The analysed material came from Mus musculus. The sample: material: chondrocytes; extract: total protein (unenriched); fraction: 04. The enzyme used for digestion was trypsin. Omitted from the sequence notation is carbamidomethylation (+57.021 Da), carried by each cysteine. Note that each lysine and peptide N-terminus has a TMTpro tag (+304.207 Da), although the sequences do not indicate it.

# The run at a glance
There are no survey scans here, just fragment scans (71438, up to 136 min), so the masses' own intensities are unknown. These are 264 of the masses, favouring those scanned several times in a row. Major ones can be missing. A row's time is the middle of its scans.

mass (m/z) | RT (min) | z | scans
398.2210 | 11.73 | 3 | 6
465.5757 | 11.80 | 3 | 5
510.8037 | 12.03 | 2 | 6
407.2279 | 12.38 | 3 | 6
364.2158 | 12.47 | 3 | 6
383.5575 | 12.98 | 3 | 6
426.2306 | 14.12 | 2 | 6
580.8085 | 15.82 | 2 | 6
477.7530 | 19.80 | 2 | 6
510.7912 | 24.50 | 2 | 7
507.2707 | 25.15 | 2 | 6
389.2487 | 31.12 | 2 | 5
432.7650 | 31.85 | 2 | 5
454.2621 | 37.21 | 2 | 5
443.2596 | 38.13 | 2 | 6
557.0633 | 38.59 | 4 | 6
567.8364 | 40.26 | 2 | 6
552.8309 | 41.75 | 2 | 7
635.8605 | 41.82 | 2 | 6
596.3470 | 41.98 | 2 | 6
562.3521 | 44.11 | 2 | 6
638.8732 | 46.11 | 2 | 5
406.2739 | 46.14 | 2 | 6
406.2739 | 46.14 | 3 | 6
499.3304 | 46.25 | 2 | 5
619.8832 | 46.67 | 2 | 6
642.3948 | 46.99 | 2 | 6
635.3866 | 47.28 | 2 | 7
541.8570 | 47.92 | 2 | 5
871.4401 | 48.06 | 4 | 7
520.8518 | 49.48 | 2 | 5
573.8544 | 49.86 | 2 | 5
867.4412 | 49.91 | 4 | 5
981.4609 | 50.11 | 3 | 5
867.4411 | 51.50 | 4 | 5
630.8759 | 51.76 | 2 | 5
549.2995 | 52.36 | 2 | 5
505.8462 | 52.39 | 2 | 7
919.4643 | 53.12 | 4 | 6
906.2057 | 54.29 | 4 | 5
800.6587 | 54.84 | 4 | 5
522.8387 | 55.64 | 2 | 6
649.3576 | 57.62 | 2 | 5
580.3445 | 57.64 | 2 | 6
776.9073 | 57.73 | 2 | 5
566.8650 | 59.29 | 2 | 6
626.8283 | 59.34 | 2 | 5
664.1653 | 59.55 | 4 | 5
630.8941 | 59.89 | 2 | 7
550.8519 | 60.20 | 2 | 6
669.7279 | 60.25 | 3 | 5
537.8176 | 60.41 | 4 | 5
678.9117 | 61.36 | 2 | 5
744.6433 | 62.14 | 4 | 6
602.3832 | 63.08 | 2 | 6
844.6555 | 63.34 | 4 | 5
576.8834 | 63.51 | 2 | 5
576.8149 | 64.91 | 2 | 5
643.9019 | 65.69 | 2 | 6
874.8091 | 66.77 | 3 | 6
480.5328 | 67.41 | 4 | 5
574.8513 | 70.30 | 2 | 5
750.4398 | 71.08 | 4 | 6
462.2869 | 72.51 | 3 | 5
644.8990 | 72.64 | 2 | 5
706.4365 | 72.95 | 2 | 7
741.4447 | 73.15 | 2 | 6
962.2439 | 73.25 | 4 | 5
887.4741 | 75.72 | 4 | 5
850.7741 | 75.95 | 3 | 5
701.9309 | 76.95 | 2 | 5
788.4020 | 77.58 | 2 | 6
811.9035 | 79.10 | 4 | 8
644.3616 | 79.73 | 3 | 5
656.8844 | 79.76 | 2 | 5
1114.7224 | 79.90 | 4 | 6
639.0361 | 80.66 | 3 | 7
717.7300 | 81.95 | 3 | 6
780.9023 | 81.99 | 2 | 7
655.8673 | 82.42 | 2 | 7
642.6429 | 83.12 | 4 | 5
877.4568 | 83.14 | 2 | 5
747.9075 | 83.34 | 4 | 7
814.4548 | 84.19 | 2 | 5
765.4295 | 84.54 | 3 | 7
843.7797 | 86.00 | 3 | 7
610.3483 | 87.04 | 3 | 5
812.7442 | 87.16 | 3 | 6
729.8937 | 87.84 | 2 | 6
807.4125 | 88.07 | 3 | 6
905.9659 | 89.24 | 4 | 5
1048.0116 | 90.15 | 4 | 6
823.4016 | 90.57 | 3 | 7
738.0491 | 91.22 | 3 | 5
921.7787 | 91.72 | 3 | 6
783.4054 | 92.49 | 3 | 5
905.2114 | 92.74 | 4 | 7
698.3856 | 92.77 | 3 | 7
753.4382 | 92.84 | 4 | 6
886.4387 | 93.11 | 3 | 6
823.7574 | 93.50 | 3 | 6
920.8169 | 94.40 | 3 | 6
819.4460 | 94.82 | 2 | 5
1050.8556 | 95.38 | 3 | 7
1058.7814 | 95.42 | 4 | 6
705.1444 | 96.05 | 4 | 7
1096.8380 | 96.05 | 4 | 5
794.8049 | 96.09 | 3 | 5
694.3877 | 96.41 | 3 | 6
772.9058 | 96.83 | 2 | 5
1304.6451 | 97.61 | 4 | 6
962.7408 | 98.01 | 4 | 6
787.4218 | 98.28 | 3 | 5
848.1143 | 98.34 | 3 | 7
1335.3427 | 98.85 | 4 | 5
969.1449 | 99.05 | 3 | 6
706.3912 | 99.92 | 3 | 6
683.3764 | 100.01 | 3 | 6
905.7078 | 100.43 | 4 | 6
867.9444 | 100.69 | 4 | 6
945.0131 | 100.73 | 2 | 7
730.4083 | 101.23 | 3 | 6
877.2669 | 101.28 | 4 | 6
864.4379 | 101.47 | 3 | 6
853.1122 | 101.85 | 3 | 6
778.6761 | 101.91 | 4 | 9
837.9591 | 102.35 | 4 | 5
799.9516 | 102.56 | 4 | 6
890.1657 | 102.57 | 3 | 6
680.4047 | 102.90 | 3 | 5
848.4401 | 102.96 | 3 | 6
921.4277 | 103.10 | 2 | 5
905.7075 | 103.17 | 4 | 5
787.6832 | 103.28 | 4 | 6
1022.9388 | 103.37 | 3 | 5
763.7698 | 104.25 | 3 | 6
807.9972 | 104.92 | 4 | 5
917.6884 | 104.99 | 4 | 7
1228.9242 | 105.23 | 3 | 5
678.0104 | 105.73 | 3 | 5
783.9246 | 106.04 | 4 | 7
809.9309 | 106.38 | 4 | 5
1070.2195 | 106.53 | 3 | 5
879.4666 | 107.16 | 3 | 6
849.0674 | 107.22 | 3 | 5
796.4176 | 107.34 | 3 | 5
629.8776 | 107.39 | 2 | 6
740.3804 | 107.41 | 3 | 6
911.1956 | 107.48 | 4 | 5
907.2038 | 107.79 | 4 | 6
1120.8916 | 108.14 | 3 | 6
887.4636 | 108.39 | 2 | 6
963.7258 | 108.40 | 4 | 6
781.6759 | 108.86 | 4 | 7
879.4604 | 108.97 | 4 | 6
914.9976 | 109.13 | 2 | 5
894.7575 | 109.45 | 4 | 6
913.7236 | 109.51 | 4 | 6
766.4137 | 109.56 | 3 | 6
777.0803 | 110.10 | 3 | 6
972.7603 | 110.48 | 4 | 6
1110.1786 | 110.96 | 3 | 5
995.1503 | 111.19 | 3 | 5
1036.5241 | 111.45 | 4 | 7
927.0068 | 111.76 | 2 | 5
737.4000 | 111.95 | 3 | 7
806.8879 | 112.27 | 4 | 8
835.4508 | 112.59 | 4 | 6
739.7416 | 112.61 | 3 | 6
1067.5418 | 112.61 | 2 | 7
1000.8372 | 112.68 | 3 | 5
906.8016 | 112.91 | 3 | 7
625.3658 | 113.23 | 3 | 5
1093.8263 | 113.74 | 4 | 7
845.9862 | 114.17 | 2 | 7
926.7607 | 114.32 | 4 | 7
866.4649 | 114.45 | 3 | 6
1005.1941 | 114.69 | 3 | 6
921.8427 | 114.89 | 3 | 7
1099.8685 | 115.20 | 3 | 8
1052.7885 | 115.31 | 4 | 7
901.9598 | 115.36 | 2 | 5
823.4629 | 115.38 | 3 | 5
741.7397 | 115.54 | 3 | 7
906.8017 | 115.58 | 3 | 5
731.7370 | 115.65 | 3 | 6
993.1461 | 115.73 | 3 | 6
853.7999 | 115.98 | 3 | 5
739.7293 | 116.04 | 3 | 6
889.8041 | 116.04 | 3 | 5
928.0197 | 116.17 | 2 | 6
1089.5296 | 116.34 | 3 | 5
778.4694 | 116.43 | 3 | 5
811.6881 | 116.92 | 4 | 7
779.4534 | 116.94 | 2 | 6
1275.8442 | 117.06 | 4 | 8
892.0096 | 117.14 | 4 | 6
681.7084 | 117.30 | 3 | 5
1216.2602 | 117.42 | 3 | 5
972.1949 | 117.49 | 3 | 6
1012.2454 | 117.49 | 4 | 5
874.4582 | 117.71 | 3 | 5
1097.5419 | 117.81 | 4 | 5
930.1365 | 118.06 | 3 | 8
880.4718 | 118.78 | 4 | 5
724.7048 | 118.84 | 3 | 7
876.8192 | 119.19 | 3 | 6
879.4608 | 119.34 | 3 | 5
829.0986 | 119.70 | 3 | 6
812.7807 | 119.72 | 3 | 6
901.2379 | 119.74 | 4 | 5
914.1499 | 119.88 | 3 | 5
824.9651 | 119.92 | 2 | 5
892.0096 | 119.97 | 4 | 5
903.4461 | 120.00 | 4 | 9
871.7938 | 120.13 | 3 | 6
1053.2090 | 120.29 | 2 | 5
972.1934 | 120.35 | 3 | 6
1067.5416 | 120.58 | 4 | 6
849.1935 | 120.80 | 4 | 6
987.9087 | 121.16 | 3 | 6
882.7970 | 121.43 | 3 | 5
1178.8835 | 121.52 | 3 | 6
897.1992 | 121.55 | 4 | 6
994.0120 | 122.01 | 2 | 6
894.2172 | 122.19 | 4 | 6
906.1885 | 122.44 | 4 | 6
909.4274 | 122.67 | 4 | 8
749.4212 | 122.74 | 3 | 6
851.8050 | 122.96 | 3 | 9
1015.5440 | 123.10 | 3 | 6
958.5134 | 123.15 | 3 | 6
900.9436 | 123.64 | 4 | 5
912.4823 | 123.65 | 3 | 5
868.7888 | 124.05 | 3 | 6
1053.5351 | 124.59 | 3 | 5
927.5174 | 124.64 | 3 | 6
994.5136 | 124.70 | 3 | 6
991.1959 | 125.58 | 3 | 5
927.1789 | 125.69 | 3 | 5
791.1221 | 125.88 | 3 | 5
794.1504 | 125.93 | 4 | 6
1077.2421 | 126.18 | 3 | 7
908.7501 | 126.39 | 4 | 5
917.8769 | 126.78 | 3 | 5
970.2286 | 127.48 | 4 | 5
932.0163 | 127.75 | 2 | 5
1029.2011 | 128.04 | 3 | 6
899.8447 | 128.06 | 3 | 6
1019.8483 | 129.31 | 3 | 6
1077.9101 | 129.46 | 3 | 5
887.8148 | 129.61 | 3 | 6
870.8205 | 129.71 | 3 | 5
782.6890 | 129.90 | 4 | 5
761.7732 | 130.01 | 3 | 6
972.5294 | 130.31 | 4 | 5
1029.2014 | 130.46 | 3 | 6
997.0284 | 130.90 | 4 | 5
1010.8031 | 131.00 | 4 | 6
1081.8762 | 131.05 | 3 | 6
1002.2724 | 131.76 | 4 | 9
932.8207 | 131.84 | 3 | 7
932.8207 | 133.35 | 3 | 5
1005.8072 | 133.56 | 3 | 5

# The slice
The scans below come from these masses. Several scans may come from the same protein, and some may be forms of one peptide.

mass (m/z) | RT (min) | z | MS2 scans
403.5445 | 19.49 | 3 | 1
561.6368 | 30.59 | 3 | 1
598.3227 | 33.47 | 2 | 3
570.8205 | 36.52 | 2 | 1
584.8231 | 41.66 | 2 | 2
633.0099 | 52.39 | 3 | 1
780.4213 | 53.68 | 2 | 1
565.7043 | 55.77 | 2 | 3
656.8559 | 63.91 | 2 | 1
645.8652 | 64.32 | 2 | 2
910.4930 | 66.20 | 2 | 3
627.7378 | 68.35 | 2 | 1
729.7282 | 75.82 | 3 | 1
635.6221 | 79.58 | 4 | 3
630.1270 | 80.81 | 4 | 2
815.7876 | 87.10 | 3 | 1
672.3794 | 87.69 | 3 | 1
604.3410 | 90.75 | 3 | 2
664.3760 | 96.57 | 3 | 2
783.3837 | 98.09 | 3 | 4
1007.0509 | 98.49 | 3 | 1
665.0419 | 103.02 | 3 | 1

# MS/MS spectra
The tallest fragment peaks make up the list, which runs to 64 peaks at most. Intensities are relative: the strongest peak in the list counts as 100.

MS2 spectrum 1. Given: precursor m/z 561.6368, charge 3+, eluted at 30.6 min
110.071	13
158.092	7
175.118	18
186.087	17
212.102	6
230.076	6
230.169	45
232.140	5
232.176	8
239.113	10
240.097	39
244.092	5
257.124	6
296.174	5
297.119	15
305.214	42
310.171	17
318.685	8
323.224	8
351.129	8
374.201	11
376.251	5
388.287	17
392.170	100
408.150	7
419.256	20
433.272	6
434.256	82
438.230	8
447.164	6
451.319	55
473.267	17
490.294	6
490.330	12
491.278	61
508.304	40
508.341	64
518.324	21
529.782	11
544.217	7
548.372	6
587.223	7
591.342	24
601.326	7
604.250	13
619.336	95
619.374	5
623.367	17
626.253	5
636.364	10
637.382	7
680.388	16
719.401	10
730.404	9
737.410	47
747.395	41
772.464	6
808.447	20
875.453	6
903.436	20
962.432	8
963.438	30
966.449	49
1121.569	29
Likeliest peptide: Q(+0.98)GQQQAGGDGK (95%) / QGQ(+0.98)QQAGGDGK (5%)
Localization is not certain.
Identified fragments for the leading candidate:
110.071	13	?
158.092	7	int GQ-CO
175.118	18	?
186.087	17	int GQ
212.102	6	?
230.076	6	int GGD
230.169	45	?
232.140	5	?
232.176	8	?
239.113	10	?
240.097	39	?
244.092	5	?
257.124	6	int QQ
296.174	5	?
297.119	15	?
305.214	42	cleaved tag
310.171	17	?
318.685	8	?
323.224	8	?
351.129	8	?
374.201	11	?
376.251	5	?
388.287	17	?
392.170	100	?
408.150	7	?
419.256	20	?
433.272	6	?
434.256	82	b1
438.230	8	?
447.164	6	?
451.319	55	y1
473.267	17	b2-H2O
490.294	6	?
490.330	12	y2-H2O
491.278	61	b2
508.304	40	?
508.341	64	y2
518.324	21	?
529.782	11	?
544.217	7	?
548.372	6	?
587.223	7	?
591.342	24	a3
601.326	7	b3-H2O
604.250	13	?
619.336	95	b3
619.374	5	?
623.367	17	y3
626.253	5	?
636.364	10	?
637.382	7	?
680.388	16	y4
719.401	10	y5-H2O
730.404	9	?
737.410	47	y5
747.395	41	b4
772.464	6	?
808.447	20	y6
875.453	6	b5
903.436	20	?
962.432	8	?
963.438	30	?
966.449	49	?
1121.569	29	?

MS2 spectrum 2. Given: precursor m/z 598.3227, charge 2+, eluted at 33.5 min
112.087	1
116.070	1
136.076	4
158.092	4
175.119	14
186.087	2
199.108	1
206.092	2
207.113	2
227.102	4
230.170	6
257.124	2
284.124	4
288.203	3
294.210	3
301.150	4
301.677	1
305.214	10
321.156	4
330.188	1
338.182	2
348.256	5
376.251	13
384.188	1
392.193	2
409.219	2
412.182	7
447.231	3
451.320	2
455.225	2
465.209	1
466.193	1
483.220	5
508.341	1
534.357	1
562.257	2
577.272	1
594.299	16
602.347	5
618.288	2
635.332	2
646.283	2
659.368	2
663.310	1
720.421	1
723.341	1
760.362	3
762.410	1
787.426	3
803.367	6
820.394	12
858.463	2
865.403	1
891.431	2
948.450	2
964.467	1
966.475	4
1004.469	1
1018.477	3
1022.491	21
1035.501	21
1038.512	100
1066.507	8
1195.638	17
Likeliest peptide: APEGQAYR (99%)
Identified fragments:
112.087	1	imm R-NH3
116.070	1	?
136.076	4	imm Y
158.092	4	y1-NH3
175.119	14	y1
186.087	2	?
199.108	1	?
206.092	2	?
207.113	2	?
227.102	4	?
230.170	6	?
257.124	2	int GQA
284.124	4	int PEG
288.203	3	?
294.210	3	?
301.150	4	?
301.677	1	?
305.214	10	cleaved tag
321.156	4	y2-NH3
330.188	1	?
338.182	2	y2
348.256	5	a1
376.251	13	b1
384.188	1	?
392.193	2	y3-NH3
409.219	2	y3
412.182	7	int PEGQ
447.231	3	?
451.320	2	?
455.225	2	?
465.209	1	?
466.193	1	?
483.220	5	int PEGQA
508.341	1	?
534.357	1	?
562.257	2	?
577.272	1	y5-NH3
594.299	16	y5
602.347	5	b3
618.288	2	?
635.332	2	?
646.283	2	int PEGQAY
659.368	2	b4
663.310	1	?
720.421	1	?
723.341	1	y6
760.362	3	?
762.410	1	?
787.426	3	b5
803.367	6	y7-NH3
820.394	12	y7
858.463	2	b6
865.403	1	?
891.431	2	?
948.450	2	?
964.467	1	?
966.475	4	?
1004.469	1	?
1018.477	3	?
1022.491	21	?
1035.501	21	?
1038.512	100	?
1066.507	8	?
1195.638	17	precursor

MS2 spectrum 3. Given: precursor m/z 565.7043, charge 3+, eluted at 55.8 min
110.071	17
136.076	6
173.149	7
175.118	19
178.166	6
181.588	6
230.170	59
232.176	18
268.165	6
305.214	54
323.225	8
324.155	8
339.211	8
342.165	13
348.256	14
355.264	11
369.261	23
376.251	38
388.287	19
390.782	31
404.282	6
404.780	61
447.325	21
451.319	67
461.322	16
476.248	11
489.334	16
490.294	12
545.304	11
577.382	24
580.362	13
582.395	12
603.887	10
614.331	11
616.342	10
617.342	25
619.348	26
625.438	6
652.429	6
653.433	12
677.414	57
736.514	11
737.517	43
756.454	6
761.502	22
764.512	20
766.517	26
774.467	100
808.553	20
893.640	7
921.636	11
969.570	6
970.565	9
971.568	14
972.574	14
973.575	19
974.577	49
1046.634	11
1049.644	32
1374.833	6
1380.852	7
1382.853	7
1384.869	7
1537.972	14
Likeliest peptide: KALPPEK (99%)
Identified fragments:
110.071	17	?
136.076	6	?
173.149	7	?
175.118	19	?
178.166	6	?
181.588	6	?
230.170	59	?
232.176	18	?
268.165	6	?
305.214	54	cleaved tag
323.225	8	?
324.155	8	int PPE
339.211	8	y3++
342.165	13	?
348.256	14	?
355.264	11	?
369.261	23	b1++
376.251	38	?
388.287	19	?
390.782	31	?
404.282	6	?
404.780	61	b2++
447.325	21	?
451.319	67	y1
461.322	16	b3++
476.248	11	?
489.334	16	?
490.294	12	?
545.304	11	?
577.382	24	?
580.362	13	y2
582.395	12	?
603.887	10	?
614.331	11	?
616.342	10	?
617.342	25	?
619.348	26	?
625.438	6	?
652.429	6	?
653.433	12	?
677.414	57	y3
736.514	11	?
737.517	43	b1
756.454	6	y4-H2O
761.502	22	?
764.512	20	?
766.517	26	?
774.467	100	y4
808.553	20	b2
893.640	7	a3
921.636	11	b3
969.570	6	?
970.565	9	?
971.568	14	?
972.574	14	?
973.575	19	?
974.577	49	?
1046.634	11	?
1049.644	32	?
1374.833	6	?
1380.852	7	?
1382.853	7	?
1384.869	7	?
1537.972	14	?

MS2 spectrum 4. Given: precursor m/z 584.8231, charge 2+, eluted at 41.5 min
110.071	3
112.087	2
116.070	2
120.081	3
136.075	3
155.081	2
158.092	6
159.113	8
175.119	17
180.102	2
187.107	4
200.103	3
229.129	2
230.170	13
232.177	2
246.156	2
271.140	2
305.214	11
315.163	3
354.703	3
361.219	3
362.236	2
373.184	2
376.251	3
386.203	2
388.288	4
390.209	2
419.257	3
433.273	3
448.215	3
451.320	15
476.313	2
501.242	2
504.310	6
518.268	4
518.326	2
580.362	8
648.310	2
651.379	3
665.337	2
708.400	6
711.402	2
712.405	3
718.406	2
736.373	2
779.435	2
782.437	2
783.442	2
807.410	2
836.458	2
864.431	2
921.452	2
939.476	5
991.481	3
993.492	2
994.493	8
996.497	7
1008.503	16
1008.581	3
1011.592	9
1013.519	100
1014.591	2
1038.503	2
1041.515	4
Likeliest peptide: GAAFGAGSAR (99%)
Identified fragments:
110.071	3	?
112.087	2	imm R-NH3
116.070	2	?
120.081	3	imm F
136.075	3	?
155.081	2	?
158.092	6	y1-NH3
159.113	8	?
175.119	17	y1
180.102	2	?
187.107	4	?
200.103	3	?
229.129	2	y2-NH3
230.170	13	?
232.177	2	?
246.156	2	y2
271.140	2	?
305.214	11	cleaved tag
315.163	3	?
354.703	3	?
361.219	3	?
362.236	2	b1
373.184	2	y4-NH3
376.251	3	?
386.203	2	?
388.288	4	?
390.209	2	y4
419.257	3	?
433.273	3	b2
448.215	3	?
451.320	15	?
476.313	2	a3
501.242	2	y6-NH3
504.310	6	b3
518.268	4	y6
518.326	2	?
580.362	8	?
648.310	2	y7-NH3
651.379	3	b4
665.337	2	y7
708.400	6	b5
711.402	2	?
712.405	3	?
718.406	2	?
736.373	2	y8
779.435	2	b6
782.437	2	?
783.442	2	?
807.410	2	y9
836.458	2	b7
864.431	2	?
921.452	2	?
939.476	5	?
991.481	3	?
993.492	2	?
994.493	8	?
996.497	7	?
1008.503	16	?
1008.581	3	?
1011.592	9	?
1013.519	100	?
1014.591	2	?
1038.503	2	?
1041.515	4	?

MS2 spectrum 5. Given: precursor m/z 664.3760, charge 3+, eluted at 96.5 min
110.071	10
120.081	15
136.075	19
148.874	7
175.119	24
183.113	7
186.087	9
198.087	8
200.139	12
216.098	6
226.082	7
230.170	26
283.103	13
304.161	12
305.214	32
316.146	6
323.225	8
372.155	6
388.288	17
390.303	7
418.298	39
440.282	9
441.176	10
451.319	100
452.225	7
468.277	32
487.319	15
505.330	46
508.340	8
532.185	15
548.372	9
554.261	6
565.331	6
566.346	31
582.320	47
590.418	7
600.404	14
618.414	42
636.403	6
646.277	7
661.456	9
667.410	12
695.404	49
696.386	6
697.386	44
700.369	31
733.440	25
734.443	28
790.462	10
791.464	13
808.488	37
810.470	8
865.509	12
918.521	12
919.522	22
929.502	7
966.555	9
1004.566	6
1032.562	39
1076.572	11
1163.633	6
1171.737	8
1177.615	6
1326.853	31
Likeliest peptide: YNILGTNTIMDK (99%)
Identified fragments:
110.071	10	?
120.081	15	?
136.075	19	imm Y
148.874	7	?
175.119	24	?
183.113	7	?
186.087	9	?
198.087	8	?
200.139	12	?
216.098	6	?
226.082	7	?
230.170	26	?
283.103	13	?
304.161	12	?
305.214	32	cleaved tag
316.146	6	?
323.225	8	?
372.155	6	?
388.288	17	?
390.303	7	?
418.298	39	?
440.282	9	a1
441.176	10	?
451.319	100	y1
452.225	7	?
468.277	32	b1
487.319	15	?
505.330	46	?
508.340	8	?
532.185	15	?
548.372	9	?
554.261	6	?
565.331	6	?
566.346	31	y2
582.320	47	b2
590.418	7	?
600.404	14	?
618.414	42	?
636.403	6	?
646.277	7	?
661.456	9	?
667.410	12	a3
695.404	49	b3
696.386	6	?
697.386	44	y3
700.369	31	?
733.440	25	?
734.443	28	?
790.462	10	?
791.464	13	b4-NH3
808.488	37	b4
810.470	8	y4
865.509	12	b5
918.521	12	?
919.522	22	?
929.502	7	?
966.555	9	b6
1004.566	6	?
1032.562	39	?
1076.572	11	?
1163.633	6	b8-H2O
1171.737	8	?
1177.615	6	?
1326.853	31	?

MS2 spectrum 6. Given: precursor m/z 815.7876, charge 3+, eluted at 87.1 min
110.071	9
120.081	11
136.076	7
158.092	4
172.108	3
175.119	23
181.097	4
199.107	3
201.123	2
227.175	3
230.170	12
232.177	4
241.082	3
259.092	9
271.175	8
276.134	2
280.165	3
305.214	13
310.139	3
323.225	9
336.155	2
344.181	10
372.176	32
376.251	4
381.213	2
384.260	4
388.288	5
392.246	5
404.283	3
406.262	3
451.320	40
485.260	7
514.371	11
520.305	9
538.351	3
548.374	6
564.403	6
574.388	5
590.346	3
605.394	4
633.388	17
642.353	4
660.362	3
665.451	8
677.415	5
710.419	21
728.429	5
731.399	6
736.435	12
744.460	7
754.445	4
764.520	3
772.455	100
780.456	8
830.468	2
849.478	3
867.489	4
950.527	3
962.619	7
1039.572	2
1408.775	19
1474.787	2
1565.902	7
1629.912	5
Likeliest peptide: SQIFSTASDNQPTVTIK (99%)
Identified fragments:
110.071	9	?
120.081	11	imm F
136.076	7	?
158.092	4	?
172.108	3	?
175.119	23	?
181.097	4	?
199.107	3	?
201.123	2	?
227.175	3	?
230.170	12	?
232.177	4	?
241.082	3	?
259.092	9	?
271.175	8	?
276.134	2	?
280.165	3	?
305.214	13	cleaved tag
310.139	3	?
323.225	9	?
336.155	2	int FST
344.181	10	?
372.176	32	?
376.251	4	?
381.213	2	?
384.260	4	?
388.288	5	?
392.246	5	b1
404.283	3	?
406.262	3	?
451.320	40	y1
485.260	7	?
514.371	11	?
520.305	9	b2
538.351	3	?
548.374	6	?
564.403	6	y2
574.388	5	?
590.346	3	?
605.394	4	a3
633.388	17	b3
642.353	4	?
660.362	3	?
665.451	8	y3
677.415	5	?
710.419	21	?
728.429	5	?
731.399	6	?
736.435	12	?
744.460	7	?
754.445	4	?
764.520	3	y4
772.455	100	?
780.456	8	b4
830.468	2	?
849.478	3	b5-H2O
867.489	4	b5
950.527	3	b6-H2O
962.619	7	y6
1039.572	2	b7
1408.775	19	?
1474.787	2	?
1565.902	7	?
1629.912	5	?

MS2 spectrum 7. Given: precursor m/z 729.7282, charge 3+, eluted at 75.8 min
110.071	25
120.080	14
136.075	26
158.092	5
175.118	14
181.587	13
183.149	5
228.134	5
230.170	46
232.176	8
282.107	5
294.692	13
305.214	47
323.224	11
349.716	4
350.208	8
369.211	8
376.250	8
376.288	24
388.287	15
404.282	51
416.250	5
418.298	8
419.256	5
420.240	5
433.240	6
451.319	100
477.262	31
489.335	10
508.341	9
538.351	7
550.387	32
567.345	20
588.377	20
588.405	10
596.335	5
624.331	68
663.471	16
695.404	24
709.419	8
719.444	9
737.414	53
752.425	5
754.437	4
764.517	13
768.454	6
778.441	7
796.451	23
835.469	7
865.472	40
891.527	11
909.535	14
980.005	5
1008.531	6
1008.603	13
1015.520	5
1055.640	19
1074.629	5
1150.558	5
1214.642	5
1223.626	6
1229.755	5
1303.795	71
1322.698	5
Likeliest peptide: GDFIQVGSAYEQHK (99%)
Identified fragments:
110.071	25	imm H
120.080	14	imm F
136.075	26	imm Y
158.092	5	?
175.118	14	?
181.587	13	?
183.149	5	?
228.134	5	?
230.170	46	?
232.176	8	?
282.107	5	?
294.692	13	y2++
305.214	47	cleaved tag
323.224	11	?
349.716	4	?
350.208	8	y3-NH3++
369.211	8	?
376.250	8	?
376.288	24	?
388.287	15	?
404.282	51	?
416.250	5	?
418.298	8	?
419.256	5	?
420.240	5	?
433.240	6	?
451.319	100	y1
477.262	31	b2
489.335	10	?
508.341	9	?
538.351	7	?
550.387	32	?
567.345	20	?
588.377	20	y2
588.405	10	?
596.335	5	a3
624.331	68	b3
663.471	16	?
695.404	24	?
709.419	8	a4
719.444	9	?
737.414	53	b4
752.425	5	?
754.437	4	?
764.517	13	?
768.454	6	?
778.441	7	?
796.451	23	?
835.469	7	?
865.472	40	b5
891.527	11	?
909.535	14	?
980.005	5	?
1008.531	6	?
1008.603	13	?
1015.520	5	?
1055.640	19	?
1074.629	5	?
1150.558	5	?
1214.642	5	?
1223.626	6	y8
1229.755	5	?
1303.795	71	?
1322.698	5	y9

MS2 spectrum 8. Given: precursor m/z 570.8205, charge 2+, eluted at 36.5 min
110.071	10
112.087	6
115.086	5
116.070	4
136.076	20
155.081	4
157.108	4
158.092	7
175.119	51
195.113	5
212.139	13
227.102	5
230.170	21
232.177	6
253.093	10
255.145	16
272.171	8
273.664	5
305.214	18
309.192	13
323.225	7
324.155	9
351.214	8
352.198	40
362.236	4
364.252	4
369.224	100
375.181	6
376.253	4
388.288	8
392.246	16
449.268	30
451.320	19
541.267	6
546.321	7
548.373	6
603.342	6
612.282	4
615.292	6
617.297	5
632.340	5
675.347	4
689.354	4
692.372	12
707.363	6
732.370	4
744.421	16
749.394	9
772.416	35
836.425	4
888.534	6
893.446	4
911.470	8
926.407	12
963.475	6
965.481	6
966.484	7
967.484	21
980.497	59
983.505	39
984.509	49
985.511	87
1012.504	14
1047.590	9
Likeliest peptide: SGPPEPPR (99%)
Identified fragments:
110.071	10	?
112.087	6	imm R-NH3
115.086	5	?
116.070	4	?
136.076	20	?
155.081	4	?
157.108	4	y1-H2O
158.092	7	y1-NH3
175.119	51	y1
195.113	5	?
212.139	13	?
227.102	5	?
230.170	21	?
232.177	6	?
253.093	10	?
255.145	16	y2-NH3
272.171	8	y2
273.664	5	?
305.214	18	cleaved tag
309.192	13	?
323.225	7	?
324.155	9	int PPE
351.214	8	y3-H2O
352.198	40	y3-NH3
362.236	4	?
364.252	4	a1
369.224	100	y3
375.181	6	?
376.253	4	?
388.288	8	?
392.246	16	b1
449.268	30	b2
451.320	19	?
541.267	6	?
546.321	7	b3
548.373	6	?
603.342	6	?
612.282	4	?
615.292	6	?
617.297	5	?
632.340	5	?
675.347	4	y6-NH3
689.354	4	?
692.372	12	y6
707.363	6	?
732.370	4	y7-NH3
744.421	16	a5
749.394	9	y7
772.416	35	b5
836.425	4	?
888.534	6	?
893.446	4	?
911.470	8	?
926.407	12	?
963.475	6	?
965.481	6	?
966.484	7	?
967.484	21	?
980.497	59	?
983.505	39	?
984.509	49	?
985.511	87	?
1012.504	14	?
1047.590	9	?

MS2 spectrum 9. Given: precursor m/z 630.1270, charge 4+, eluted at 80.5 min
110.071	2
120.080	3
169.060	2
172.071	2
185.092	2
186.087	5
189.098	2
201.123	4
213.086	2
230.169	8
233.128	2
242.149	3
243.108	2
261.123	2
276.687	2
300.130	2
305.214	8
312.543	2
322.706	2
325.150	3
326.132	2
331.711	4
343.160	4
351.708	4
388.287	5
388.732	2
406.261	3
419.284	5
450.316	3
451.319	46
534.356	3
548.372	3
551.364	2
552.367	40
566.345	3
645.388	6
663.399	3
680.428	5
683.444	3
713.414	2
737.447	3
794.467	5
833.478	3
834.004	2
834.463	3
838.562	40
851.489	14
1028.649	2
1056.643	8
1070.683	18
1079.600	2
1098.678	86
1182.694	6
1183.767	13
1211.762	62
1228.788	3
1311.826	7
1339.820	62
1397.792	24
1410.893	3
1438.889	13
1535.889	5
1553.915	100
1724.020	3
Likeliest peptide: TKPYIQVDIGGGQTK (99%)
Identified fragments:
110.071	2	?
120.080	3	?
169.060	2	?
172.071	2	int GGG
185.092	2	?
186.087	5	int GQ
189.098	2	?
201.123	4	?
213.086	2	?
230.169	8	?
233.128	2	int PY-CO
242.149	3	int IQ
243.108	2	int GGQ
261.123	2	int PY
276.687	2	y2++
300.130	2	int GGGQ
305.214	8	cleaved tag
312.543	2	?
322.706	2	?
325.150	3	?
326.132	2	?
331.711	4	y3-H2O++
343.160	4	int QVD
351.708	4	?
388.287	5	?
388.732	2	y5-H2O++
406.261	3	b1
419.284	5	?
450.316	3	?
451.319	46	y1
534.356	3	y2-H2O
548.372	3	?
551.364	2	?
552.367	40	y2
566.345	3	?
645.388	6	?
663.399	3	y3-NH3
680.428	5	y3
683.444	3	?
713.414	2	?
737.447	3	y4
794.467	5	y5
833.478	3	y6-H2O
834.004	2	b9++
834.463	3	y6-NH3
838.562	40	b2
851.489	14	y6
1028.649	2	?
1056.643	8	?
1070.683	18	a4
1079.600	2	y8
1098.678	86	b4
1182.694	6	?
1183.767	13	a5
1211.762	62	b5
1228.788	3	?
1311.826	7	a6
1339.820	62	b6
1397.792	24	?
1410.893	3	a7
1438.889	13	b7
1535.889	5	?
1553.915	100	b8
1724.020	3	b10

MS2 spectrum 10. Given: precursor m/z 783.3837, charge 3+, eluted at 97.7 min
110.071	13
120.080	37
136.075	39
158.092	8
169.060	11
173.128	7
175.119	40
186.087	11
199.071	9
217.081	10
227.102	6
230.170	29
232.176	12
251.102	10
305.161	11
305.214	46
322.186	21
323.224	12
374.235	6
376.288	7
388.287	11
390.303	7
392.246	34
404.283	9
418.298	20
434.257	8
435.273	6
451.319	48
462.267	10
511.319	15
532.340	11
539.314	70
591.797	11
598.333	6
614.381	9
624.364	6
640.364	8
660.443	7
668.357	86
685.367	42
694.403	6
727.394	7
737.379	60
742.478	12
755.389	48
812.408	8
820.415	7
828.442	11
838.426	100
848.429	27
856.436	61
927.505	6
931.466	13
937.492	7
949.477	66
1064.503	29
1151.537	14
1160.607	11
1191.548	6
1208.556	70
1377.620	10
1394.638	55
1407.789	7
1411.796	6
Likeliest peptide: SFESTVGQGSDTYSYIFR (99%)
Identified fragments:
110.071	13	?
120.080	37	imm F
136.075	39	imm Y
158.092	8	y1-NH3
169.060	11	?
173.128	7	?
175.119	40	y1
186.087	11	int GQ
199.071	9	int ES-H2O
217.081	10	int ES
227.102	6	?
230.170	29	?
232.176	12	?
251.102	10	int YS
305.161	11	y2-NH3
305.214	46	cleaved tag
322.186	21	y2
323.224	12	?
374.235	6	?
376.288	7	?
388.287	11	?
390.303	7	?
392.246	34	b1
404.283	9	?
418.298	20	?
434.257	8	?
435.273	6	y3
451.319	48	?
462.267	10	?
511.319	15	a2
532.340	11	?
539.314	70	b2
591.797	11	?
598.333	6	y4
614.381	9	?
624.364	6	?
640.364	8	a3
660.443	7	?
668.357	86	b3
685.367	42	y5
694.403	6	?
727.394	7	a4
737.379	60	b4-H2O
742.478	12	?
755.389	48	b4
812.408	8	?
820.415	7	?
828.442	11	a5
838.426	100	b5-H2O
848.429	27	y6
856.436	61	b5
927.505	6	?
931.466	13	y7-H2O
937.492	7	b6-H2O
949.477	66	y7
1064.503	29	y8
1151.537	14	y9
1160.607	11	?
1191.548	6	?
1208.556	70	y10
1377.620	10	?
1394.638	55	?
1407.789	7	?
1411.796	6	?

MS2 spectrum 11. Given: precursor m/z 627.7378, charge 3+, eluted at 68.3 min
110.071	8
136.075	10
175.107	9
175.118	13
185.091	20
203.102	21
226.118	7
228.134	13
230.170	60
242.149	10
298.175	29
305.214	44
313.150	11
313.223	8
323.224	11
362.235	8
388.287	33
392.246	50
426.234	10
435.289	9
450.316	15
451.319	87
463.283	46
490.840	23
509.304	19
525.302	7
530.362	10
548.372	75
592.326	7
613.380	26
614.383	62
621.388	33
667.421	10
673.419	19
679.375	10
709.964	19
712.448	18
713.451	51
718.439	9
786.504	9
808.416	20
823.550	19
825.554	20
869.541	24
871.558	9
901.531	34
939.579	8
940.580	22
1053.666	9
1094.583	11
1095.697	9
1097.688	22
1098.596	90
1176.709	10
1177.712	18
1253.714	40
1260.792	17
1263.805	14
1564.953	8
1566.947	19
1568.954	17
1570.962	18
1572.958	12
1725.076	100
Likeliest peptide: SAPILDKPK (99%)
Identified fragments:
110.071	8	?
136.075	10	?
175.107	9	?
175.118	13	?
185.091	20	?
203.102	21	?
226.118	7	?
228.134	13	?
230.170	60	?
242.149	10	?
298.175	29	?
305.214	44	cleaved tag
313.150	11	?
313.223	8	?
323.224	11	?
362.235	8	?
388.287	33	?
392.246	50	b1
426.234	10	?
435.289	9	a2
450.316	15	?
451.319	87	y1
463.283	46	b2
490.840	23	y3++
509.304	19	?
525.302	7	?
530.362	10	y2-H2O
548.372	75	y2
592.326	7	?
613.380	26	?
614.383	62	?
621.388	33	?
667.421	10	b7++
673.419	19	b4
679.375	10	?
709.964	19	y7++
712.448	18	?
713.451	51	?
718.439	9	?
786.504	9	b5
808.416	20	?
823.550	19	?
825.554	20	?
869.541	24	?
871.558	9	int PILDK
901.531	34	b6
939.579	8	?
940.580	22	?
1053.666	9	?
1094.583	11	?
1095.697	9	y4
1097.688	22	?
1098.596	90	?
1176.709	10	?
1177.712	18	?
1253.714	40	?
1260.792	17	?
1263.805	14	?
1564.953	8	?
1566.947	19	?
1568.954	17	?
1570.962	18	?
1572.958	12	?
1725.076	100	?

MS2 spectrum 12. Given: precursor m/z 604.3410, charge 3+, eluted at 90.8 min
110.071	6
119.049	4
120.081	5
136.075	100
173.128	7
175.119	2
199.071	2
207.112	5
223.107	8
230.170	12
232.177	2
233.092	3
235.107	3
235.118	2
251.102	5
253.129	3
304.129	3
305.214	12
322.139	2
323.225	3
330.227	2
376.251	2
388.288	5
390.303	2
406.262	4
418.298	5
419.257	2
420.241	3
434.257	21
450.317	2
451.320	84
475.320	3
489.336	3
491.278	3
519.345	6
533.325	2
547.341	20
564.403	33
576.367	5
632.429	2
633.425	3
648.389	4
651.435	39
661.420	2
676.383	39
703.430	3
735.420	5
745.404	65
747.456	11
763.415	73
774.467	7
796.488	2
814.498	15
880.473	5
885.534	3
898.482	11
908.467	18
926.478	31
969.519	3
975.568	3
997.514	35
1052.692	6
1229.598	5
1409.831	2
Likeliest peptide: ELESYAYSLK (99%)
Identified fragments:
110.071	6	?
119.049	4	?
120.081	5	?
136.075	100	imm Y
173.128	7	?
175.119	2	?
199.071	2	?
207.112	5	int YA-CO
223.107	8	int SY-CO
230.170	12	?
232.177	2	?
233.092	3	int SY-H2O
235.107	3	int YA
235.118	2	?
251.102	5	int SY
253.129	3	?
304.129	3	int SYA-H2O
305.214	12	cleaved tag
322.139	2	int SYA
323.225	3	?
330.227	2	?
376.251	2	?
388.288	5	?
390.303	2	?
406.262	4	a1
418.298	5	?
419.257	2	?
420.241	3	?
434.257	21	b1
450.317	2	?
451.320	84	y1
475.320	3	?
489.336	3	?
491.278	3	?
519.345	6	a2
533.325	2	?
547.341	20	b2
564.403	33	y2
576.367	5	?
632.429	2	?
633.425	3	y3-H2O
648.389	4	a3
651.435	39	y3
661.420	2	?
676.383	39	b3
703.430	3	?
735.420	5	a4
745.404	65	b4-H2O
747.456	11	?
763.415	73	b4
774.467	7	?
796.488	2	y4-H2O
814.498	15	y4
880.473	5	?
885.534	3	y5
898.482	11	a5
908.467	18	b5-H2O
926.478	31	b5
969.519	3	a6
975.568	3	?
997.514	35	b6
1052.692	6	?
1229.598	5	b8-H2O
1409.831	2	?

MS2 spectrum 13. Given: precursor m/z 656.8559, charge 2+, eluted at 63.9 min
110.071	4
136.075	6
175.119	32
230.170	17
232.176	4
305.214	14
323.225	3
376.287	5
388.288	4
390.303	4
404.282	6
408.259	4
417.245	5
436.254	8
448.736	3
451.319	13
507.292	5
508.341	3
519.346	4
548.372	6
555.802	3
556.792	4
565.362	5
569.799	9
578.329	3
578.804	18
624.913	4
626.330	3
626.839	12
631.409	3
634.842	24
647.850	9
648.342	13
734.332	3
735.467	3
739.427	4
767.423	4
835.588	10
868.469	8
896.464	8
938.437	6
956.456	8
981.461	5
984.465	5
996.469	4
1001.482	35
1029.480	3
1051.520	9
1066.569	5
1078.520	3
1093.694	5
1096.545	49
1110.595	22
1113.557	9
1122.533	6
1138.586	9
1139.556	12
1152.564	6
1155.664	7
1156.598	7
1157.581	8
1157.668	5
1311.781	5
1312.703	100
Likeliest peptide: LTPEEIER and a sodium ion in place of a proton (+21.982 Da), position not fixed by the fragments (40%)
Identified fragments:
110.071	4	?
136.075	6	?
175.119	32	y1
230.170	17	?
232.176	4	?
305.214	14	cleaved tag
323.225	3	?
376.287	5	?
388.288	4	?
390.303	4	a1
404.282	6	?
408.259	4	?
417.245	5	y3
436.254	8	?
448.736	3	?
451.319	13	?
507.292	5	?
508.341	3	?
519.346	4	b2
548.372	6	?
555.802	3	?
556.792	4	?
565.362	5	?
569.799	9	?
578.329	3	?
578.804	18	?
624.913	4	?
626.330	3	?
626.839	12	?
631.409	3	?
634.842	24	?
647.850	9	precursor-H2O++
648.342	13	precursor-NH3++
734.332	3	?
735.467	3	?
739.427	4	a4
767.423	4	b4
835.588	10	?
868.469	8	a5
896.464	8	b5
938.437	6	?
956.456	8	?
981.461	5	?
984.465	5	?
996.469	4	?
1001.482	35	?
1029.480	3	?
1051.520	9	?
1066.569	5	?
1078.520	3	?
1093.694	5	?
1096.545	49	?
1110.595	22	a7
1113.557	9	?
1122.533	6	?
1138.586	9	b7
1139.556	12	?
1152.564	6	?
1155.664	7	?
1156.598	7	?
1157.581	8	?
1157.668	5	?
1311.781	5	?
1312.703	100	precursor

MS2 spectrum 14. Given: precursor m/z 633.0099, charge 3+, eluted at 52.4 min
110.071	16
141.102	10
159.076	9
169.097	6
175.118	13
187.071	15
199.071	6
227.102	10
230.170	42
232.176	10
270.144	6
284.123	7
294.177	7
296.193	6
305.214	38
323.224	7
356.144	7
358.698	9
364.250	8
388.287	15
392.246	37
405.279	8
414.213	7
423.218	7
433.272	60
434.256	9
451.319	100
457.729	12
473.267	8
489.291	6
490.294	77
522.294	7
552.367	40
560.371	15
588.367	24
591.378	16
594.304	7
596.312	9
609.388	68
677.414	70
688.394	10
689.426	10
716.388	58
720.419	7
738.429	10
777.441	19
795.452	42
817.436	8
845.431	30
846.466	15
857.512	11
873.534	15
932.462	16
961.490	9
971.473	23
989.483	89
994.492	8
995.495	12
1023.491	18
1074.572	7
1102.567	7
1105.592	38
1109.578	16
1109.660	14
Likeliest peptide: QGPEESGLGEGTK (99%)
Identified fragments:
110.071	16	?
141.102	10	?
159.076	9	int GT
169.097	6	?
175.118	13	?
187.071	15	int GE
199.071	6	?
227.102	10	int PE
230.170	42	?
232.176	10	?
270.144	6	?
284.123	7	int GPE
294.177	7	?
296.193	6	y3-H2O++
305.214	38	cleaved tag
323.224	7	?
356.144	7	int PEE
358.698	9	?
364.250	8	?
388.287	15	?
392.246	37	?
405.279	8	a1
414.213	7	?
423.218	7	?
433.272	60	b1
434.256	9	?
451.319	100	y1
457.729	12	?
473.267	8	b2-NH3
489.291	6	?
490.294	77	b2
522.294	7	?
552.367	40	y2
560.371	15	?
588.367	24	?
591.378	16	y3-H2O
594.304	7	?
596.312	9	?
609.388	68	y3
677.414	70	?
688.394	10	a4
689.426	10	?
716.388	58	b4
720.419	7	y4-H2O
738.429	10	y4
777.441	19	y5-H2O
795.452	42	y5
817.436	8	a5
845.431	30	b5
846.466	15	?
857.512	11	?
873.534	15	?
932.462	16	b6
961.490	9	a7
971.473	23	b7-H2O
989.483	89	b7
994.492	8	?
995.495	12	?
1023.491	18	?
1074.572	7	a8
1102.567	7	b8
1105.592	38	?
1109.578	16	?
1109.660	14	?

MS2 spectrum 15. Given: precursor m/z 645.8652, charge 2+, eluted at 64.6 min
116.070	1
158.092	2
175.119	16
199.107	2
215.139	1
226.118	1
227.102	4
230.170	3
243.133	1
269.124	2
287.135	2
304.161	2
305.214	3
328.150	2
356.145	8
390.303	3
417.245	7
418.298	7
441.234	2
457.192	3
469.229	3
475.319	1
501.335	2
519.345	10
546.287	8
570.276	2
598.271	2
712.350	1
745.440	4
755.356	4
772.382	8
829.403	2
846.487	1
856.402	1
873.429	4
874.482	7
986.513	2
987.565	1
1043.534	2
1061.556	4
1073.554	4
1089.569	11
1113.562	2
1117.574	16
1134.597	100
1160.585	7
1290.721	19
Likeliest peptide: LTPEEIER (99%)
Identified fragments:
116.070	1	?
158.092	2	y1-NH3
175.119	16	y1
199.107	2	?
215.139	1	?
226.118	1	?
227.102	4	?
230.170	3	?
243.133	1	?
269.124	2	?
287.135	2	y2-NH3
304.161	2	y2
305.214	3	cleaved tag
328.150	2	int TPE
356.145	8	int PEE
390.303	3	a1
417.245	7	y3
418.298	7	b1
441.234	2	?
457.192	3	int TPEE
469.229	3	int PEEI
475.319	1	?
501.335	2	b2-H2O
519.345	10	b2
546.287	8	y4
570.276	2	?
598.271	2	int PEEIE
712.350	1	?
745.440	4	b4
755.356	4	y6-NH3
772.382	8	y6
829.403	2	?
846.487	1	a5
856.402	1	y7-NH3
873.429	4	y7
874.482	7	b5
986.513	2	?
987.565	1	b6
1043.534	2	?
1061.556	4	?
1073.554	4	?
1089.569	11	?
1113.562	2	?
1117.574	16	?
1134.597	100	?
1160.585	7	?
1290.721	19	precursor

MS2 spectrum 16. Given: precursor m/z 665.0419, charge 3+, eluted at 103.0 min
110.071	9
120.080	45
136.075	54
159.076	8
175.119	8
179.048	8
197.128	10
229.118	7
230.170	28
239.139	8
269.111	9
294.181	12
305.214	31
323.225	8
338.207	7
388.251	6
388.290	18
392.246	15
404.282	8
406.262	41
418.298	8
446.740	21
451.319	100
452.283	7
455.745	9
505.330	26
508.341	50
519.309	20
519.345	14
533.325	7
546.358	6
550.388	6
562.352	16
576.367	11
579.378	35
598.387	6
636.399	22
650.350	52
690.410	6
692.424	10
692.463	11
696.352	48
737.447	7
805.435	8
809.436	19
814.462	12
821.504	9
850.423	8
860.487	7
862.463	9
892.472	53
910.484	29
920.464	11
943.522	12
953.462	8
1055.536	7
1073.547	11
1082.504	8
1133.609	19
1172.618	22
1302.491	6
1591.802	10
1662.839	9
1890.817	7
Likeliest peptide: FDEITYVELQK (99%)
Identified fragments:
110.071	9	?
120.080	45	imm F
136.075	54	imm Y
159.076	8	?
175.119	8	?
179.048	8	?
197.128	10	?
229.118	7	int VE
230.170	28	?
239.139	8	?
269.111	9	?
294.181	12	?
305.214	31	cleaved tag
323.225	8	?
338.207	7	?
388.251	6	?
388.290	18	?
392.246	15	?
404.282	8	?
406.262	41	?
418.298	8	?
446.740	21	?
451.319	100	y1
452.283	7	b1
455.745	9	?
505.330	26	?
508.341	50	?
519.309	20	?
519.345	14	?
533.325	7	?
546.358	6	?
550.388	6	?
562.352	16	y2-NH3
576.367	11	?
579.378	35	y2
598.387	6	?
636.399	22	?
650.350	52	?
690.410	6	?
692.424	10	?
692.463	11	y3
696.352	48	b3
737.447	7	?
805.435	8	?
809.436	19	b4
814.462	12	?
821.504	9	y4
850.423	8	?
860.487	7	?
862.463	9	?
892.472	53	b5-H2O
910.484	29	b5
920.464	11	?
943.522	12	?
953.462	8	?
1055.536	7	b6-H2O
1073.547	11	b6
1082.504	8	?
1133.609	19	?
1172.618	22	b7
1302.491	6	?
1591.802	10	?
1662.839	9	?
1890.817	7	?

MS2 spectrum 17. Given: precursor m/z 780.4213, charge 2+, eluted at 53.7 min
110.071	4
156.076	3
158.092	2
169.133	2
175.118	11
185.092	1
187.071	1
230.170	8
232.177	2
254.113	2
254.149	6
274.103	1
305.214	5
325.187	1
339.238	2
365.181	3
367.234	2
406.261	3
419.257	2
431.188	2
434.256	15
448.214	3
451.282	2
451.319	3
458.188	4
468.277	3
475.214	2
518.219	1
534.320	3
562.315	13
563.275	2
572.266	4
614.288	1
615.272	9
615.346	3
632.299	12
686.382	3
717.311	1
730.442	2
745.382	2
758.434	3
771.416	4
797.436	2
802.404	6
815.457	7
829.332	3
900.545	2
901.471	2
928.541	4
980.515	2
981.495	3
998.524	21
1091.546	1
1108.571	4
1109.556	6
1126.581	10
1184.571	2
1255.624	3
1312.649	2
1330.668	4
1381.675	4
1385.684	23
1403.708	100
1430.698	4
Likeliest peptide: EQPVGLPSSGER (99%)
Identified fragments:
110.071	4	?
156.076	3	?
158.092	2	y1-NH3
169.133	2	?
175.118	11	y1
185.092	1	int PS
187.071	1	int GE
230.170	8	?
232.177	2	?
254.113	2	?
254.149	6	int PVG
274.103	1	int SGE
305.214	5	cleaved tag
325.187	1	int QPV
339.238	2	?
365.181	3	?
367.234	2	int PVGL
406.261	3	a1
419.257	2	?
431.188	2	y4-NH3
434.256	15	b1
448.214	3	y4
451.282	2	?
451.319	3	?
458.188	4	int PSSGE
468.277	3	?
475.214	2	?
518.219	1	y5-NH3
534.320	3	a2
562.315	13	b2
563.275	2	?
572.266	4	?
614.288	1	y6-H2O
615.272	9	y6-NH3
615.346	3	?
632.299	12	y6
686.382	3	?
717.311	1	?
730.442	2	a4
745.382	2	y7
758.434	3	b4
771.416	4	precursor-H2O++
797.436	2	?
802.404	6	y8
815.457	7	b5
829.332	3	?
900.545	2	a6
901.471	2	y9
928.541	4	b6
980.515	2	y10-H2O
981.495	3	y10-NH3
998.524	21	y10
1091.546	1	?
1108.571	4	y11-H2O
1109.556	6	y11-NH3
1126.581	10	y11
1184.571	2	?
1255.624	3	?
1312.649	2	?
1330.668	4	?
1381.675	4	?
1385.684	23	?
1403.708	100	?
1430.698	4	?

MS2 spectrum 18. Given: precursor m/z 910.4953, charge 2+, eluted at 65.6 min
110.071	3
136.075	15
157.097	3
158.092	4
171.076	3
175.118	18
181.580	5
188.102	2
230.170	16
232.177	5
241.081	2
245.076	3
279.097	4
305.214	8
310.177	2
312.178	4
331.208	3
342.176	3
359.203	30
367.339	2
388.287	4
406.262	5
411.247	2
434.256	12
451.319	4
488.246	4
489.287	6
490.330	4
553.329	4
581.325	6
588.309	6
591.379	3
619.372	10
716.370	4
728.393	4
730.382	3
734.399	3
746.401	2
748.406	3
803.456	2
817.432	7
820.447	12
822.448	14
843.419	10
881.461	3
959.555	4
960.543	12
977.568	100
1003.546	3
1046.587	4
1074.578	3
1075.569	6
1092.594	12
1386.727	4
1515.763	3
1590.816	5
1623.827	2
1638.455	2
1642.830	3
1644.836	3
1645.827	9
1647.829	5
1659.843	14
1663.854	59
Likeliest peptide: EFFN(+0.98)GKEPSR (99%)
Identified fragments:
110.071	3	?
136.075	15	?
157.097	3	?
158.092	4	y1-NH3
171.076	3	?
175.118	18	y1
181.580	5	?
188.102	2	?
230.170	16	?
232.177	5	?
241.081	2	?
245.076	3	?
279.097	4	?
305.214	8	cleaved tag
310.177	2	?
312.178	4	?
331.208	3	?
342.176	3	y3-NH3
359.203	30	y3
367.339	2	?
388.287	4	?
406.262	5	a1
411.247	2	?
434.256	12	b1
451.319	4	?
488.246	4	y4
489.287	6	y6++
490.330	4	int GK
553.329	4	a2
581.325	6	b2
588.309	6	?
591.379	3	?
619.372	10	int GKE
716.370	4	?
728.393	4	b3
730.382	3	?
734.399	3	int N(+0.98)GKE
746.401	2	?
748.406	3	?
803.456	2	?
817.432	7	?
820.447	12	?
822.448	14	?
843.419	10	b4
881.461	3	?
959.555	4	y6-H2O
960.543	12	y6-NH3
977.568	100	y6
1003.546	3	?
1046.587	4	?
1074.578	3	y7-H2O
1075.569	6	y7-NH3
1092.594	12	y7
1386.727	4	y9
1515.763	3	?
1590.816	5	?
1623.827	2	?
1638.455	2	?
1642.830	3	?
1644.836	3	?
1645.827	9	?
1647.829	5	?
1659.843	14	?
1663.854	59	?

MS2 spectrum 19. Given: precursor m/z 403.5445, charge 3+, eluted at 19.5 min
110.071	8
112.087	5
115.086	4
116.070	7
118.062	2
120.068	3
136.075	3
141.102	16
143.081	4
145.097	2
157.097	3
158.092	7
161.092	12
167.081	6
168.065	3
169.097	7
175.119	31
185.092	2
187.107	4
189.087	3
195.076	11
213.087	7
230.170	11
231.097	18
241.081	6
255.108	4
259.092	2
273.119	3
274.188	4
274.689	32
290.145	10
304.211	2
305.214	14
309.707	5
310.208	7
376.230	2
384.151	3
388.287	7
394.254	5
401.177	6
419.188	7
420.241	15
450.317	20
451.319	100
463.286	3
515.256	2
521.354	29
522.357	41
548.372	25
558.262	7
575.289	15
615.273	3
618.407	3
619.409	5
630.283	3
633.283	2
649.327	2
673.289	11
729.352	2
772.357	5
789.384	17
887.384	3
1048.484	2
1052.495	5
Likeliest peptide: none found

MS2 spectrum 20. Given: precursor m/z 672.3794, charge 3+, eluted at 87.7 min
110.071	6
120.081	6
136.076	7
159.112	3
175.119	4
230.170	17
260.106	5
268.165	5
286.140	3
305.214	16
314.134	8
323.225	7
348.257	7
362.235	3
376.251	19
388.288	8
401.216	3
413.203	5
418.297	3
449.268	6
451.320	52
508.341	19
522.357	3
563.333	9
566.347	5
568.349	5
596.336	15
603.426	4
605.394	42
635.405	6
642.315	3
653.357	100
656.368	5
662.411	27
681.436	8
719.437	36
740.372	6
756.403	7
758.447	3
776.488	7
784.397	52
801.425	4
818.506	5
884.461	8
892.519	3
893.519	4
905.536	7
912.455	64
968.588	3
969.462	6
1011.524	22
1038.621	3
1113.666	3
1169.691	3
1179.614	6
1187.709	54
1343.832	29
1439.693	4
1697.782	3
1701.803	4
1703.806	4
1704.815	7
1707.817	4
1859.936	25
Likeliest peptide: GSFGMQVVSVGGPGK (99%)
Identified fragments:
110.071	6	?
120.081	6	imm F
136.076	7	?
159.112	3	?
175.119	4	?
230.170	17	?
260.106	5	int MQ
268.165	5	?
286.140	3	?
305.214	16	cleaved tag
314.134	8	?
323.225	7	?
348.257	7	?
362.235	3	b1
376.251	19	?
388.288	8	?
401.216	3	?
413.203	5	?
418.297	3	?
449.268	6	b2
451.320	52	y1
508.341	19	y2
522.357	3	?
563.333	9	?
566.347	5	?
568.349	5	?
596.336	15	b3
603.426	4	?
605.394	42	y3
635.405	6	?
642.315	3	?
653.357	100	b4
656.368	5	?
662.411	27	y4
681.436	8	?
719.437	36	y5
740.372	6	?
756.403	7	a5
758.447	3	?
776.488	7	?
784.397	52	b5
801.425	4	?
818.506	5	y6
884.461	8	a6
892.519	3	?
893.519	4	?
905.536	7	y7
912.455	64	b6
968.588	3	?
969.462	6	?
1011.524	22	b7
1038.621	3	?
1113.666	3	?
1169.691	3	?
1179.614	6	b9-H2O
1187.709	54	?
1343.832	29	?
1439.693	4	?
1697.782	3	?
1701.803	4	?
1703.806	4	?
1704.815	7	?
1707.817	4	?
1859.936	25	?

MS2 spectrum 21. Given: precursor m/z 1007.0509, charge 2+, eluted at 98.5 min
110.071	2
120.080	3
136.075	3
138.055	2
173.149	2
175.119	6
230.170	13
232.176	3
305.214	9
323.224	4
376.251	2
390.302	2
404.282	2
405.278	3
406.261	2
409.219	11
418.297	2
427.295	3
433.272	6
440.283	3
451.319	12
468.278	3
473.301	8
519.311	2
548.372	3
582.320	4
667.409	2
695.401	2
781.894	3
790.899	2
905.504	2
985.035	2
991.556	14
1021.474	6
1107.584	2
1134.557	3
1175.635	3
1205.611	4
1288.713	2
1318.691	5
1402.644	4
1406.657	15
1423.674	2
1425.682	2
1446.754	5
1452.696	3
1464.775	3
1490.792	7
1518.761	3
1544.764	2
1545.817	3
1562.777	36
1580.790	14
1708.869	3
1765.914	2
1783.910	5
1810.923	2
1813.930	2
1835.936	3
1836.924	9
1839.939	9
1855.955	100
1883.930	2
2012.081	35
Likeliest peptide: YNILGTNTIMDK + a sodium ion in place of a proton (+21.982 Da) (site open) (40%)
Identified fragments:
110.071	2	?
120.080	3	?
136.075	3	imm Y
138.055	2	?
173.149	2	?
175.119	6	?
230.170	13	?
232.176	3	?
305.214	9	cleaved tag
323.224	4	?
376.251	2	?
390.302	2	?
404.282	2	?
405.278	3	?
406.261	2	?
409.219	11	?
418.297	2	?
427.295	3	?
433.272	6	?
440.283	3	a1
451.319	12	y1
468.278	3	b1
473.301	8	?
519.311	2	?
548.372	3	?
582.320	4	b2
667.409	2	a3
695.401	2	b3
781.894	3	?
790.899	2	?
905.504	2	?
985.035	2	?
991.556	14	?
1021.474	6	?
1107.584	2	?
1134.557	3	?
1175.635	3	?
1205.611	4	y8
1288.713	2	?
1318.691	5	y9
1402.644	4	?
1406.657	15	?
1423.674	2	?
1425.682	2	?
1446.754	5	?
1452.696	3	?
1464.775	3	?
1490.792	7	?
1518.761	3	?
1544.764	2	b11-H2O
1545.817	3	y11
1562.777	36	b11
1580.790	14	?
1708.869	3	?
1765.914	2	?
1783.910	5	?
1810.923	2	?
1813.930	2	?
1835.936	3	?
1836.924	9	?
1839.939	9	?
1855.955	100	?
1883.930	2	?
2012.081	35	?

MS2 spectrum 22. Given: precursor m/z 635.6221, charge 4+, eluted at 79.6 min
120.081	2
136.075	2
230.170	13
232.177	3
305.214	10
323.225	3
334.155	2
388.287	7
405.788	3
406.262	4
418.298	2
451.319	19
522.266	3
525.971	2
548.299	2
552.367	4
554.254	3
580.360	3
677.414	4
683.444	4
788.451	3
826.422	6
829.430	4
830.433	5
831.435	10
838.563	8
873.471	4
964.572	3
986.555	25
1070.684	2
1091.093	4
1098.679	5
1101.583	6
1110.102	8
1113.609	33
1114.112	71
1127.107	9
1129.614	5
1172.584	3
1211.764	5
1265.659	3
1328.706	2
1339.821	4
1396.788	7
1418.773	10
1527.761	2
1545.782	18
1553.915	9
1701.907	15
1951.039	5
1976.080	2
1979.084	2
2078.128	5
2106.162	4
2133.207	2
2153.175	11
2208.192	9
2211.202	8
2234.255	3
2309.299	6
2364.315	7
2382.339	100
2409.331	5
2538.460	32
Likeliest peptide: TKPYIQVDIGGGQTK + a sodium ion in place of a proton (+21.982 Da) (site open) (40%)
Identified fragments:
120.081	2	?
136.075	2	imm Y
230.170	13	?
232.177	3	?
305.214	10	cleaved tag
323.225	3	?
334.155	2	?
388.287	7	?
405.788	3	?
406.262	4	b1
418.298	2	?
451.319	19	y1
522.266	3	?
525.971	2	?
548.299	2	?
552.367	4	y2
554.254	3	?
580.360	3	?
677.414	4	?
683.444	4	?
788.451	3	b8++
826.422	6	?
829.430	4	?
830.433	5	?
831.435	10	?
838.563	8	b2
873.471	4	?
964.572	3	y7
986.555	25	?
1070.684	2	a4
1091.093	4	?
1098.679	5	b4
1101.583	6	y8
1110.102	8	?
1113.609	33	?
1114.112	71	?
1127.107	9	?
1129.614	5	?
1172.584	3	?
1211.764	5	b5
1265.659	3	?
1328.706	2	y10
1339.821	4	b6
1396.788	7	?
1418.773	10	?
1527.761	2	?
1545.782	18	?
1553.915	9	?
1701.907	15	y13
1951.039	5	?
1976.080	2	?
1979.084	2	?
2078.128	5	?
2106.162	4	?
2133.207	2	?
2153.175	11	?
2208.192	9	?
2211.202	8	?
2234.255	3	?
2309.299	6	?
2364.315	7	?
2382.339	100	?
2409.331	5	?
2538.460	32	?

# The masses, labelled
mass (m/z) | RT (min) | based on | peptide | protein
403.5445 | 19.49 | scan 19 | not assigned | -
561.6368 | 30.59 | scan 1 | Q(+0.98)GQQQAGGDGK (site uncertain) | Hnrnpu
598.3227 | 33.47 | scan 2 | APEGQAYR | Myo18a
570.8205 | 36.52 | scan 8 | SGPPEPPR | Wipf1
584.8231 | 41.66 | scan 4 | GAAFGAGSAR | Wipf1
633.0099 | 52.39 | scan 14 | QGPEESGLGEGTK | Myo18a
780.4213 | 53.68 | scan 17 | EQPVGLPSSGER | Ctdp1
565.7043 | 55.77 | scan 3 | KALPPEK | Hnrnpu
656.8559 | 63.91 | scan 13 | LTPEEIER + a sodium ion in place of a proton (+21.982 Da) (site open) (only a guess) | Hspa5, if the peptide is right
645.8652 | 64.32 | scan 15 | LTPEEIER | Hspa5
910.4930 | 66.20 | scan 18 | EFFN(+0.98)GKEPSR | Hspa5
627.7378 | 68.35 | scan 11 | SAPILDKPK | Wipf1
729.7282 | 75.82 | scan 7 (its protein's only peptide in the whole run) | GDFIQVGSAYEQHK | Itpripl2 (rests on one peptide)
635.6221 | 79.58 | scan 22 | TKPYIQVDIGGGQTK, carrying a sodium ion in place of a proton (+21.982 Da) at an undetermined site (only a guess) | Hspa5, if the peptide is right
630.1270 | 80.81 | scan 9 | TKPYIQVDIGGGQTK | Hspa5
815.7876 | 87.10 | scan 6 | SQIFSTASDNQPTVTIK | Hspa5
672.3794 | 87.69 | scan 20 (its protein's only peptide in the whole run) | GSFGMQVVSVGGPGK | Fam120c (rests on one peptide)
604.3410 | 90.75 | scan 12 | ELESYAYSLK | Hspa5
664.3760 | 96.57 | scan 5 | YNILGTNTIMDK | Hnrnpu
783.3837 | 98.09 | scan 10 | SFESTVGQGSDTYSYIFR | M6pr
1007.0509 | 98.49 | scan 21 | YNILGTNTIMDK with a sodium ion in place of a proton (+21.982 Da); the site is not settled (only a guess) | Hnrnpu, if the peptide is right
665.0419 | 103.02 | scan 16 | FDEITYVELQK | Hnrnpu

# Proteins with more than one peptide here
- Scans 1, 3, 5 and 16: 4 peptides of Heterogeneous nuclear ribonucleoprotein U (Hnrnpu, Q8VEK3). These scans cover residues 200-210, 501-512, 625-635 and 651-657 of its 800 residues. Scan 21 may belong here too.
- Scans 2 and 14: 2 peptides of Unconventional myosin-XVIIIa (Myo18a, Q9JMH9). These scans cover residues 244-251 and 731-743 of its 2050 residues.
- Scans 4, 8 and 11: 3 peptides of WAS/WASL-interacting protein family member 1 (Wipf1, Q8K1I7). These scans cover residues 55-63, 160-167 and 220-229 of its 493 residues.
- Scans 6, 9, 12, 15 and 18: 5 peptides of Endoplasmic reticulum chaperone BiP (Hspa5, P20029). These scans cover residues 125-139, 378-387, 449-465, 534-541 and 565-574 of its 655 residues. Scans 13 and 22 may belong here too.